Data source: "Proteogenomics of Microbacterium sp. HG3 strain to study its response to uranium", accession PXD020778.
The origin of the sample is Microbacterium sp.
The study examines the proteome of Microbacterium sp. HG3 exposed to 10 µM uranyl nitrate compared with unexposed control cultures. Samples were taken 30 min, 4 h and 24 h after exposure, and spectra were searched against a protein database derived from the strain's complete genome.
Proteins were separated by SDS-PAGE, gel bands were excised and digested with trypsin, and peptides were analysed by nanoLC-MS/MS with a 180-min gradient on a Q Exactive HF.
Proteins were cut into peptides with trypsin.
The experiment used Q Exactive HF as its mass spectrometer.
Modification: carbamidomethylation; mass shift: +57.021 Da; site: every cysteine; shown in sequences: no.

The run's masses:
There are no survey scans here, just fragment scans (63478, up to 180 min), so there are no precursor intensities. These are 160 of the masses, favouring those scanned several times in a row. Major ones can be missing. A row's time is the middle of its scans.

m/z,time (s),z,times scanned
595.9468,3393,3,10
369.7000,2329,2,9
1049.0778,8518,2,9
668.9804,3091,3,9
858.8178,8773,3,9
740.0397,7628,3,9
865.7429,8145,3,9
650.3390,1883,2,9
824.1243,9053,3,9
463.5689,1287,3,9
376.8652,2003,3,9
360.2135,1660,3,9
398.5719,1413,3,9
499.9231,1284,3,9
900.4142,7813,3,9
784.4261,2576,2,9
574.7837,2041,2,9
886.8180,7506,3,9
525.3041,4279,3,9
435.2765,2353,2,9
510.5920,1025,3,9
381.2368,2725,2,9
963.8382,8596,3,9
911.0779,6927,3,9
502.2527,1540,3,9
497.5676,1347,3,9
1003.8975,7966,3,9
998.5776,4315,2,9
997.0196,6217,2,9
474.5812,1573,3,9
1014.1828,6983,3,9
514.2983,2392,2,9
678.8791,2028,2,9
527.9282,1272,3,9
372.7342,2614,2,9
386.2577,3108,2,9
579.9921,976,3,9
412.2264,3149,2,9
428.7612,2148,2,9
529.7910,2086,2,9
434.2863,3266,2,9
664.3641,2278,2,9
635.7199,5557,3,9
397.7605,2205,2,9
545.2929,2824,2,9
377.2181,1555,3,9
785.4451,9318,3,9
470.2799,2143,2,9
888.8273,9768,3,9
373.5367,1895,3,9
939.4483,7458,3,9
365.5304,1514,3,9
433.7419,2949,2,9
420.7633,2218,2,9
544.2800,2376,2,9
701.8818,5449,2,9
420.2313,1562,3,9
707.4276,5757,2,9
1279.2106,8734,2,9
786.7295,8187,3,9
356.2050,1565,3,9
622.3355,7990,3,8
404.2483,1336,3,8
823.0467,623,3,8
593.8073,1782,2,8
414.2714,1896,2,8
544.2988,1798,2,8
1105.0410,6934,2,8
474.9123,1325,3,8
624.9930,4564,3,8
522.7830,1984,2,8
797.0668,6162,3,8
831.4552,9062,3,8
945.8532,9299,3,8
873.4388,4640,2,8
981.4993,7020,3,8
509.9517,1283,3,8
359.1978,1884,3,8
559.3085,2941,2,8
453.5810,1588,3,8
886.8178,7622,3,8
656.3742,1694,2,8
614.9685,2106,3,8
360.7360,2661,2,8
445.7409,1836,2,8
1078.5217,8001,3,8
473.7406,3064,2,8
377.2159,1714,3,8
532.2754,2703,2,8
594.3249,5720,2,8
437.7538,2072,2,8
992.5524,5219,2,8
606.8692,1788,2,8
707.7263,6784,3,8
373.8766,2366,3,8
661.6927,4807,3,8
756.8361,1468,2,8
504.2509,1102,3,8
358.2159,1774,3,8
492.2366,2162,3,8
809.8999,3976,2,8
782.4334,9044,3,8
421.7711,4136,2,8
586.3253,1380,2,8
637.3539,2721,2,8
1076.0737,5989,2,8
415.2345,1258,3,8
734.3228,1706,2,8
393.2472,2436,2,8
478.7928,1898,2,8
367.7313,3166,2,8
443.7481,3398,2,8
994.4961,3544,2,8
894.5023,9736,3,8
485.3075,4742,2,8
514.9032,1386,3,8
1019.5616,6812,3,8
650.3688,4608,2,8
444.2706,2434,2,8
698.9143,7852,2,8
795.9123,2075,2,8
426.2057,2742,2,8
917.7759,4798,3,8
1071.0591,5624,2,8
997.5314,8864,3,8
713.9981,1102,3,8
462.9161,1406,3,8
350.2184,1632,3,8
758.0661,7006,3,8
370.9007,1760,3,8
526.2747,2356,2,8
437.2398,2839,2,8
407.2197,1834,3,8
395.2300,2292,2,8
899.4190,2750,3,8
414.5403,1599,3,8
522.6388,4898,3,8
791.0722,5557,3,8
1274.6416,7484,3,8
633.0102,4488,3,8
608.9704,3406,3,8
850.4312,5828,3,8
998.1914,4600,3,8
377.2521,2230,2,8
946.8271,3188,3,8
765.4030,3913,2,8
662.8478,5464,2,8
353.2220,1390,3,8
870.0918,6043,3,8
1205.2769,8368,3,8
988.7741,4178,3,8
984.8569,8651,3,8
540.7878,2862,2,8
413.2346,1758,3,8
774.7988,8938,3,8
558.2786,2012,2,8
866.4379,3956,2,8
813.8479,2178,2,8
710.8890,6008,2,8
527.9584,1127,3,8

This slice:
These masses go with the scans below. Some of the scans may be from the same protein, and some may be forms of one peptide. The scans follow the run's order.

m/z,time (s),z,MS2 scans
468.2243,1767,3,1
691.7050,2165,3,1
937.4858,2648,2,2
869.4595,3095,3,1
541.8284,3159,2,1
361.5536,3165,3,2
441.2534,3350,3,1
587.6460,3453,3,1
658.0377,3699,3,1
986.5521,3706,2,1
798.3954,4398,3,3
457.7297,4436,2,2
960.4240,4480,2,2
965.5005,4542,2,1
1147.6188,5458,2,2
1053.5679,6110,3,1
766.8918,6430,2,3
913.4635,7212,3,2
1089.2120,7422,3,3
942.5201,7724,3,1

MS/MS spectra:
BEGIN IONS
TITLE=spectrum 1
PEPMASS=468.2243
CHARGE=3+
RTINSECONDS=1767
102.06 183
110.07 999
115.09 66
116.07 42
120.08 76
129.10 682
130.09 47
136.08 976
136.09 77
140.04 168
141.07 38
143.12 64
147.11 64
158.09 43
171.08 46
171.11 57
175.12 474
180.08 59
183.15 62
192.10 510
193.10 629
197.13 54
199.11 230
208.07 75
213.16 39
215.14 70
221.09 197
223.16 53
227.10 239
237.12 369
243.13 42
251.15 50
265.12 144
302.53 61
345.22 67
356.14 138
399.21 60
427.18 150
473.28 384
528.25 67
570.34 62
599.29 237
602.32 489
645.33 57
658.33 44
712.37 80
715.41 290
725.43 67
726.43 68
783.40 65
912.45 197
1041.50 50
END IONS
Matched peaks:
- 102.06: imm E
- 110.07: imm H
- 136.08: imm Y
- 158.09: y1-NH3
- 175.12: y1
- 237.12: a2
- 265.12: b2
- 356.14: internal PEE
- 399.21: y3
- 427.18: internal PEEA
- 528.25: y4
- 599.29: y5
- 712.37: y6
- 783.40: y7
- 912.45: y8
- 1041.50: y9
Best match: YTPEEALAESHR
Reliability: 0.99

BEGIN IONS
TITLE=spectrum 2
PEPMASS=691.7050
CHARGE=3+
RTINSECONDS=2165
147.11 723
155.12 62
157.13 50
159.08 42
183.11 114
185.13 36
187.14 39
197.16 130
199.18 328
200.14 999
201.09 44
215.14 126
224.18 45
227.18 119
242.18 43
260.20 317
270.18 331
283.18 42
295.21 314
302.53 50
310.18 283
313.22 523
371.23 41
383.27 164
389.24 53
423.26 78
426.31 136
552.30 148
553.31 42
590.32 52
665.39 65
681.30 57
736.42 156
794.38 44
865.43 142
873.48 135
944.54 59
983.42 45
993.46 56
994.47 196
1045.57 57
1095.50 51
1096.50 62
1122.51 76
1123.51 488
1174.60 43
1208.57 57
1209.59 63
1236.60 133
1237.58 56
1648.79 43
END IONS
Matched peaks:
- 147.11: y1
- 157.13: internal AI-CO
- 159.08: internal TG
- 183.11: b2-NH3
- 185.13: internal AI
- 187.14: internal IT-CO
- 199.18: internal II-CO
- 200.14: b2
- 215.14: internal IT
- 227.18: internal II
- 295.21: b3-H2O
- 310.18: y2
- 313.22: b3
- 423.26: y3
- 426.31: b4
- 552.30: y4
- 665.39: y5
- 736.42: y6
- 873.48: y7
- 1045.57: y9
- 1174.60: y10
Best match: AKIITGGGSNETAHAIELYK
Reliability: 0.99

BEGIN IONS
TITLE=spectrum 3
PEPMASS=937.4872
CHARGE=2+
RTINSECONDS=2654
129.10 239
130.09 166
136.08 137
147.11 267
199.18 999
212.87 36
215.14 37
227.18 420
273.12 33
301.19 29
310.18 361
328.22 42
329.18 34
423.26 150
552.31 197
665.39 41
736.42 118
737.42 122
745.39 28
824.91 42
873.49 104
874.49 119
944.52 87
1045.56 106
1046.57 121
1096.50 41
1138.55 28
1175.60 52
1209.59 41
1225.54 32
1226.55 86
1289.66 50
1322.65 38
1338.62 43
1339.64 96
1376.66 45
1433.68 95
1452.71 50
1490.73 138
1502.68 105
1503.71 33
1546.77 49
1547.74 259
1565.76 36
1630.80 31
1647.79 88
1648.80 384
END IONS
Relative to scan 2, this peptide measures about 199.13 Da lighter. Recurring here: that scan's y1, y2, y3, y4, y5, y6, y7 and y9. Moved by the same mass: scan 2's b4 to 227.18 (b2 here).
Matched peaks:
- 129.10: y1-H2O
- 130.09: y1-NH3
- 136.08: imm Y
- 147.11: y1
- 199.18: a2
- 215.14: internal IT
- 227.18: b2
- 273.12: internal TGGG
- 310.18: y2
- 328.22: b3
- 329.18: internal ITGG
- 423.26: y3
- 552.31: y4
- 665.39: y5
- 736.42: y6
- 873.49: y7
- 944.52: y8
- 1045.56: y9
- 1046.57: y9 M+1
- 1138.55: b12
- 1209.59: b13
- 1322.65: b14
- 1433.68: b15-H2O
- 1546.77: y15
- 1547.74: b16-NH3
- 1647.79: y16
Best match: IITGGGSNETAHAIELYK
Reliability: 0.99

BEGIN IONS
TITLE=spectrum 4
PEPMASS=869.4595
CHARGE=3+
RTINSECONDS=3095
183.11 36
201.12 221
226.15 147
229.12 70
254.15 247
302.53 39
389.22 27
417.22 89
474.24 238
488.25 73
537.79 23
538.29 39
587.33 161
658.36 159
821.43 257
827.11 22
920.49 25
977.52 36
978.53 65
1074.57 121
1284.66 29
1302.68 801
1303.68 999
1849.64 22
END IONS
Matched peaks: none
Best match: no reliable match

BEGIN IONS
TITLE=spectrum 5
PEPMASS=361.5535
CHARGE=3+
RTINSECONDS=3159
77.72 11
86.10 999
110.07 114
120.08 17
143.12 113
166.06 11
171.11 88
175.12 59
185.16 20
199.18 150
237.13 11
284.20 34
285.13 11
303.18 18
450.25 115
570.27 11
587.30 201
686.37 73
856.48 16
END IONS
Matched peaks:
- 86.10: imm L/I
- 110.07: imm H
- 120.08: imm F
- 143.12: internal LG-CO
- 171.11: internal LG
- 175.12: y1
- 199.18: a2
- 237.13: internal VH
- 284.20: b3
- 285.13: internal HF
- 303.18: y2
- 450.25: y3
- 570.27: y4-NH3
- 587.30: y4
- 686.37: y5
- 856.48: y7
Best match: LLGLVHFQR
Reliability: 0.99

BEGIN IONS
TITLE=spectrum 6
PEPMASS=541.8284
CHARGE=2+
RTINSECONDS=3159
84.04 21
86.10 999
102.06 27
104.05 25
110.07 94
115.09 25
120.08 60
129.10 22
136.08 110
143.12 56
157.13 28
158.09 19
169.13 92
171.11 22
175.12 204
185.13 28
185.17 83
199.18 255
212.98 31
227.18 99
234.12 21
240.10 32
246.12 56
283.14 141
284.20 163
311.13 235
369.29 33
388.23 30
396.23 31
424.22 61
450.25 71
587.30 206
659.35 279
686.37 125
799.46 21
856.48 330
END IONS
The same neutral mass as scan 5, in a different charge state and at about the same time. Shared peaks include scan 5's b3, y1, y3, y4, y5 and y7.
Matched peaks:
- 84.04: imm Q-NH3
- 86.10: imm L/I
- 110.07: imm H
- 120.08: imm F
- 143.12: internal LG-CO
- 158.09: y1-NH3
- 171.11: internal LG
- 175.12: y1
- 199.18: a2
- 227.18: b2
- 284.20: b3
- 450.25: y3
- 587.30: y4
- 686.37: y5
- 799.46: y6
- 856.48: y7
Best match: LLGLVHFQR
Reliability: 0.99

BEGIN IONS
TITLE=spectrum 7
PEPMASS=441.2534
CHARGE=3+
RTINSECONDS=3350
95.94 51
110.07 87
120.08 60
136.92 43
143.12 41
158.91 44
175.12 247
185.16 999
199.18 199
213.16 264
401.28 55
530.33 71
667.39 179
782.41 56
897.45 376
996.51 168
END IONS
Matched peaks:
- 110.07: imm H
- 175.12: y1
- 185.16: a2
- 213.16: b2
- 401.28: y3
- 530.33: y4
- 667.39: y5
- 782.41: y6
- 897.45: y7
- 996.51: y8
Best match: VLIVDDHELIR
Reliability: 0.99

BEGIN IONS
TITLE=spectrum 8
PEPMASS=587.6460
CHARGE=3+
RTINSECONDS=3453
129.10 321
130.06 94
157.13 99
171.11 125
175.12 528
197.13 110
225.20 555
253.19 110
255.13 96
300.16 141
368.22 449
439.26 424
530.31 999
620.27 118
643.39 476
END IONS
Matched peaks:
- 171.11: internal LG
- 175.12: y1
- 197.13: a2
- 530.31: y5
- 620.27: b5
- 643.39: y6
Best match: [Gln->pyro-Glu]-QLEHEKQELLGAVQR
Reliability: 0.90

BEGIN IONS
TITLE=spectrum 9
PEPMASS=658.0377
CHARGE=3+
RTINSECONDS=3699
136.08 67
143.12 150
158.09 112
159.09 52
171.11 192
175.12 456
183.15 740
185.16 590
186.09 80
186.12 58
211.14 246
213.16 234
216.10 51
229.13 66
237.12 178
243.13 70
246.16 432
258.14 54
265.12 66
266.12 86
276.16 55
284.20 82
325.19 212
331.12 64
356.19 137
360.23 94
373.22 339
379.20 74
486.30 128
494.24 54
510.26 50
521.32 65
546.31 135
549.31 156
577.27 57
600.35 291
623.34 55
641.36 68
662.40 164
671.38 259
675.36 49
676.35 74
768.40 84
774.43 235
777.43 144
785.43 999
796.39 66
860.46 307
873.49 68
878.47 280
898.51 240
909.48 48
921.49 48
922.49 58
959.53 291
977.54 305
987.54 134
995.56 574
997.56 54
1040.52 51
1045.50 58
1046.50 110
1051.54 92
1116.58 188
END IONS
Matched peaks:
- 143.12: a2
- 158.09: y1-NH3
- 171.11: b2
- 175.12: y1
- 183.15: internal PI-CO
- 186.09: internal NA
- 211.14: internal PI
- 266.12: internal AGH
- 284.20: b3
- 325.19: internal PIN
- 356.19: y3-NH3
- 373.22: y3
- 486.30: y4
- 510.26: internal PINAN
- 521.32: a6
- 549.31: b6
- 600.35: y5
- 662.40: b7
- 671.38: y6
- 768.40: y7-NH3
- 777.43: b8
- 785.43: y7
- 860.46: b9-H2O
- 878.47: b9
- 898.51: y8
- 959.53: b10-H2O
- 977.54: b10
- 995.56: y9
Best match: VAIAGHIDTVPINANLPTR
Reliability: 0.99
Looks chimeric with: VITNDGGSIENVDIWGKR, charge 3, m/z 658.34; its peaks: b2 213.16, y3 360.23, y4 546.31, y6 774.43, y8 987.54, y9 1116.58

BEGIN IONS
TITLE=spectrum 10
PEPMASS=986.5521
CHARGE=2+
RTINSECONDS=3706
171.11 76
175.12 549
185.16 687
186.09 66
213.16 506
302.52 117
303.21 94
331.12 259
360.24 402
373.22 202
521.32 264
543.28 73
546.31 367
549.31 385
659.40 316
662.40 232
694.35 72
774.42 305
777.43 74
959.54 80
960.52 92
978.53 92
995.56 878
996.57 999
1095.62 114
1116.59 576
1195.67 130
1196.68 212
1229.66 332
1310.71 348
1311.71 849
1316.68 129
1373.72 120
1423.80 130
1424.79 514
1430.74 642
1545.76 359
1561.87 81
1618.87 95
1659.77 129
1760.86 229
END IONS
Same neutral mass as scan 9, in a different charge state and at about the same time. Shared peaks include that scan's b2, b6, b7, b8, y1, y3 and y9.
Matched peaks:
- 171.11: b2
- 175.12: y1
- 373.22: y3
- 521.32: a6
- 549.31: b6
- 662.40: b7
- 777.43: b8
- 959.54: b10-H2O
- 978.53: y9-NH3
- 995.56: y9
- 996.57: y9 M+1
- 1195.67: y11
- 1310.71: y12
- 1423.80: y13
Best match: VAIAGHIDTVPINANLPTR
Reliability: 0.90
Looks chimeric with: VITNDGGSIENVDIWGKR, charge 2, m/z 987.01; its peaks: b2 213.16, y2 303.21, y3 360.24, b5 543.28, y4 546.31, y5 659.40, y6 774.42, y10 1229.66, y12 1373.72, y13 1430.74, y14 1545.76, y16 1760.86

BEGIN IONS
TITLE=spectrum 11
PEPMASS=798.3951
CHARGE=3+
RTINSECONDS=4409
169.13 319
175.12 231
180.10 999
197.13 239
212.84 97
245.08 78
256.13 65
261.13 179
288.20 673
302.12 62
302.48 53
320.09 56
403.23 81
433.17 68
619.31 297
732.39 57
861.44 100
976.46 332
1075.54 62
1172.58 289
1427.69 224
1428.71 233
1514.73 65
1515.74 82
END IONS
Matched peaks:
- 175.12: y1
- 197.13: b2-CH4SO
- 261.13: b2
- 320.09: internal M[Oxidation]GD
- 433.17: b4
- 976.46: y8
- 1172.58: y10
- 1427.69: y13
- 1514.73: y14
- 1515.74: y14 M+1
Best match: IM[Oxidation]GDPVLHSPASPVEEITDDVR
Reliability: 0.90

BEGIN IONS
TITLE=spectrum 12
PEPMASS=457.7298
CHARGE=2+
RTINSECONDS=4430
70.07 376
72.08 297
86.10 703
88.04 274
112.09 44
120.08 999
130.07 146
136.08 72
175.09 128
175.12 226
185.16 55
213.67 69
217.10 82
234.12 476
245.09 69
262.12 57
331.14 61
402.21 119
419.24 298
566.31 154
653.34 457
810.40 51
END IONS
Matched peaks:
- 70.07: imm P
- 112.09: imm R-NH3
- 120.08: imm F
- 175.12: y1
- 234.12: a2
- 245.09: b2-NH3
- 262.12: b2
- 331.14: b3-H2O
- 402.21: y3-NH3
- 419.24: y3
- 566.31: y4
- 653.34: y5
Best match: NFSFPFR
Reliability: 0.99

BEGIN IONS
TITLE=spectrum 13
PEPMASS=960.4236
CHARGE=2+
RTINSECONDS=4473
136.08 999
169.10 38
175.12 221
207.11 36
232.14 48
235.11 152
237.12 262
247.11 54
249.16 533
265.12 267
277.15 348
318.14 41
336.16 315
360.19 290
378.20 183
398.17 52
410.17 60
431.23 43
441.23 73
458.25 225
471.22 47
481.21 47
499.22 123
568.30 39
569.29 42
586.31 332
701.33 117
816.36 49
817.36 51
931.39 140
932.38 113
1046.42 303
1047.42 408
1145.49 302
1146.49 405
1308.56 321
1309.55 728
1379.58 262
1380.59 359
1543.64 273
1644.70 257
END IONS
Matched peaks:
- 136.08: imm Y
- 175.12: y1
- 207.11: internal YA-CO
- 235.11: internal YA
- 237.12: internal YT-CO
- 247.11: internal YT-H2O
- 249.16: a2
- 265.12: internal YT
- 277.15: b2
- 318.14: internal TYA-H2O
- 336.16: internal TYA
- 360.19: b3-H2O
- 378.20: b3
- 441.23: y3-NH3
- 458.25: y3
- 499.22: internal YTYA
- 568.30: y4-H2O
- 569.29: y4-NH3
- 586.31: y4
- 701.33: y5
- 816.36: y6
- 931.39: y7
- 1046.42: y8
- 1145.49: y9
- 1146.49: y9 M+1
- 1308.56: y10
- 1379.58: y11
- 1380.59: y11 M+1
Best match: IYTYAYVDDDDQPWR
Reliability: 0.99

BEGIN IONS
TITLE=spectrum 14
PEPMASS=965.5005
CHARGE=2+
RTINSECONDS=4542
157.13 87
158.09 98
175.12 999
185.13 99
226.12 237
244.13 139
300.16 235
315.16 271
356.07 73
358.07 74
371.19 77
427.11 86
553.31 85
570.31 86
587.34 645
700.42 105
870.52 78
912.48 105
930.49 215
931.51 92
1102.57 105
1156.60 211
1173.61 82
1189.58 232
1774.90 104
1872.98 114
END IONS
Matched peaks:
- 157.13: internal IA-CO
- 158.09: y1-NH3
- 175.12: y1
- 185.13: internal IA
- 226.12: b3-H2O
- 244.13: b3
- 300.16: internal DIA
- 315.16: b4
- 570.31: y5-NH3
- 587.34: y5
- 1156.60: y11-NH3
- 1173.61: y11
- 1872.98: y18
Best match: GSVAVDDIATTVVDAANRR
Reliability: 0.90

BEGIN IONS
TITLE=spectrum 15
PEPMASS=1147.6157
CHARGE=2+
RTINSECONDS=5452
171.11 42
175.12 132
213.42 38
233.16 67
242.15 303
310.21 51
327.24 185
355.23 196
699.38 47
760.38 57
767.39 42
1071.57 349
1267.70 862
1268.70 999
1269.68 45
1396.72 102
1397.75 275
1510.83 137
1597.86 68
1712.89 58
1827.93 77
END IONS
Matched peaks:
- 171.11: b2
- 175.12: y1
- 242.15: b3
- 327.24: a4
- 355.23: b4
- 767.39: b8-H2O
- 1071.57: y11
- 1267.70: y13
- 1268.70: y13 M+1
Best match: LGAILDDSLEPVPVTASAAEVAR
Reliability: 0.90

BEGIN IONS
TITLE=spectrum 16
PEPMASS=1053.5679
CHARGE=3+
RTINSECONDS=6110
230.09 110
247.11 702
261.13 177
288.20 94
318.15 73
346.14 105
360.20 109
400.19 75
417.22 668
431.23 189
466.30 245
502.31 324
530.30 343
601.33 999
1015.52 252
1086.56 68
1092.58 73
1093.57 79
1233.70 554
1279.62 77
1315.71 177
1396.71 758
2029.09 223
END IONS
Matched peaks:
- 247.11: b2
- 261.13: internal M[Oxidation]L
- 288.20: y2
- 318.15: internal M[Oxidation]LG
- 360.20: b3
- 417.22: b4
- 431.23: internal M[Oxidation]LGI
- 466.30: b5-CH4SO
- 502.31: a5
- 530.30: b5
- 601.33: y5
- 1396.71: y14
Best match: VM[Oxidation]LGIPAGLLSGLGRPVDPAAAAPTTDPSELR
Reliability: 0.90

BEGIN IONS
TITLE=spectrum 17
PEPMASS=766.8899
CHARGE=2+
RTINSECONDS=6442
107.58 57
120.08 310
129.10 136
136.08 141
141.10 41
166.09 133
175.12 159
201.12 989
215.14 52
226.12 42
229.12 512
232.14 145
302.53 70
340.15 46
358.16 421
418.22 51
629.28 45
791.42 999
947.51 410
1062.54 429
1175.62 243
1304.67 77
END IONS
Matched peaks:
- 136.08: imm Y
- 175.12: y1
- 201.12: a2
- 229.12: b2
- 232.14: y2
- 340.15: b3-H2O
- 358.16: b3
- 418.22: y3
- 791.42: y6
- 947.51: y8
- 1062.54: y9
- 1175.62: y10
- 1304.67: y11
Best match: DIEIDGVPYLWGR
Reliability: 0.99

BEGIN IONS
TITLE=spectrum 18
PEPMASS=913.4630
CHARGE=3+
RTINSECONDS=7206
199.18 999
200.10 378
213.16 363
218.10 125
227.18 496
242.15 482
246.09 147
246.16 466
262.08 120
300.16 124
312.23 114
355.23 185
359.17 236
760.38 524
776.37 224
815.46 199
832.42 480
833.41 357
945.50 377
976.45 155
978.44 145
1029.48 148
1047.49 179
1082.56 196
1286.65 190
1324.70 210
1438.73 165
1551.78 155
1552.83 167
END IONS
Matched peaks: none
Best match: no reliable match

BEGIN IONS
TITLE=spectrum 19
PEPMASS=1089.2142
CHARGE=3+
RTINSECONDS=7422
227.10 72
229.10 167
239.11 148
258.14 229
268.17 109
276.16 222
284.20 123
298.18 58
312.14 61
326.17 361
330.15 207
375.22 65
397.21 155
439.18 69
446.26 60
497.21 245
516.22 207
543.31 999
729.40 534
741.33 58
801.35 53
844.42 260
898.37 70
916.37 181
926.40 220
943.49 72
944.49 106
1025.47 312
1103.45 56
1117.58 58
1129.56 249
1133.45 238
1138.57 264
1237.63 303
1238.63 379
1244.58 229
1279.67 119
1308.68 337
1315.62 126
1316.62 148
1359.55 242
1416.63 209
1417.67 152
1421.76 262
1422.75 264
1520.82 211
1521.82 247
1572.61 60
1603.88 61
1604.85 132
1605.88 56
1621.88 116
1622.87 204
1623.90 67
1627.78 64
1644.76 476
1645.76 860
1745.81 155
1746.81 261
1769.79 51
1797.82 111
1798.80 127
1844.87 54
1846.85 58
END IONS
Matched peaks:
- 229.10: internal PM
- 239.11: b2
- 258.14: y2-H2O
- 268.17: internal PAV
- 276.16: y2
- 284.20: internal LVA
- 298.18: internal VTP
- 312.14: internal TPM-H2O
- 330.15: internal TPM
- 375.22: y3
- 397.21: internal PAVE
- 446.26: y4
- 497.21: b5
- 516.22: internal PMTAD
- 543.31: y5
- 729.40: y6
- 741.33: b7
- 844.42: y7
- 926.40: b9
- 943.49: y8
- 1025.47: b10
- 1129.56: y10
- 1138.57: b11
- 1237.63: b12
- 1238.63: b12 M+1
- 1244.58: y11
- 1308.68: b13
- 1315.62: y12
- 1316.62: y12 M+1
- 1421.76: b14
- 1520.82: b15
- 1521.82: b15 M+1
- 1603.88: b16-H2O
- 1604.85: b16-NH3
- 1621.88: b16
- 1622.87: b16 M+1
- 1644.76: y15
- 1645.76: y15 M+1
- 1745.81: y16
- 1746.81: y16 M+1
- 1844.87: y17
Best match: THSGNPFGQVLVALVTPMTADGEVDWPAVEK
Reliability: 0.99

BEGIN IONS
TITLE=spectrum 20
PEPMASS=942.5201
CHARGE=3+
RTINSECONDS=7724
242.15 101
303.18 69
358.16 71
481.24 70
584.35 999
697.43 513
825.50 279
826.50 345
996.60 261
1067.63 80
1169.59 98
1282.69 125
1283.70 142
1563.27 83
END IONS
Matched peaks:
- 242.15: internal LQ
- 303.18: y2
- 358.16: internal DEL
- 481.24: b6-H2O
- 584.35: y5
- 697.43: y6
- 825.50: y7
- 826.50: y7 M+1
- 1282.69: y12
- 1283.70: y12 M+1
Best match: ATGPTAALLQDELLFTDAGLQLPALQR isolated at M+2
Reliability: 0.60

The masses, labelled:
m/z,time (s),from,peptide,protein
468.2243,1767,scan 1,YTPEEALAESHR,-
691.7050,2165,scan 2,AKIITGGGSNETAHAIELYK,dapA
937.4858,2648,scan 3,IITGGGSNETAHAIELYK,dapA
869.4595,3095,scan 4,not assigned,-
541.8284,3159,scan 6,LLGLVHFQR,CBS domain-containing protein (A0A4Y4B508)
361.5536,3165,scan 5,LLGLVHFQR,CBS domain-containing protein (A0A4Y4B508)
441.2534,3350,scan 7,VLIVDDHELIR,-
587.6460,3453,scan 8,[Gln->pyro-Glu]-QLEHEKQELLGAVQR,-
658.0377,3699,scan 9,VAIAGHIDTVPINANLPTR,dapE
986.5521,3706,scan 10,VAIAGHIDTVPINANLPTR,dapE
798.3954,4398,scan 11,IM[Oxidation]GDPVLHSPASPVEEITDDVR,a variant or close relative of def
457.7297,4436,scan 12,NFSFPFR,-
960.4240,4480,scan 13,IYTYAYVDDDDQPWR,def
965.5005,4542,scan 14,GSVAVDDIATTVVDAANRR,-
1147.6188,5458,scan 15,LGAILDDSLEPVPVTASAAEVAR,CBS domain-containing protein (A0A4Y4B508)
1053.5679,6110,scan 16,VM[Oxidation]LGIPAGLLSGLGRPVDPAAAAPTTDPSELR,-
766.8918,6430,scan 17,DIEIDGVPYLWGR,dapE
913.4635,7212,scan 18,not assigned,-
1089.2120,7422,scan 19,THSGNPFGQVLVALVTPMTADGEVDWPAVEK,dapA
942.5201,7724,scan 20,ATGPTAALLQDELLFTDAGLQLPALQR isolated at M+2 (uncertain),-

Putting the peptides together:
- Scans 2, 3 and 19: 3 peptides of 4-hydroxy-tetrahydrodipicolinate synthase (dapA, A0ACD4B237, Microbacterium maritypicum). These scans cover residues 2-32 and 77-96 of its 325 residues.
- Scans 5, 6 and 15: 2 peptides of CBS domain-containing protein (F6W70_05555, A0A4Y4B508, Microbacterium maritypicum). These scans cover residues 329-337 and 347-369 of its 421 residues.
- Scans 9, 10 and 17: 2 peptides of Succinyl-diaminopimelate desuccinylase (dapE, A0AAJ5V8N6, Microbacterium maritypicum). These scans cover residues 64-95 of its 357 residues.
- Scans 11 and 13: 2 peptides of Peptide deformylase (def, A0ACD4BAC2, Microbacterium maritypicum) or of its close relatives.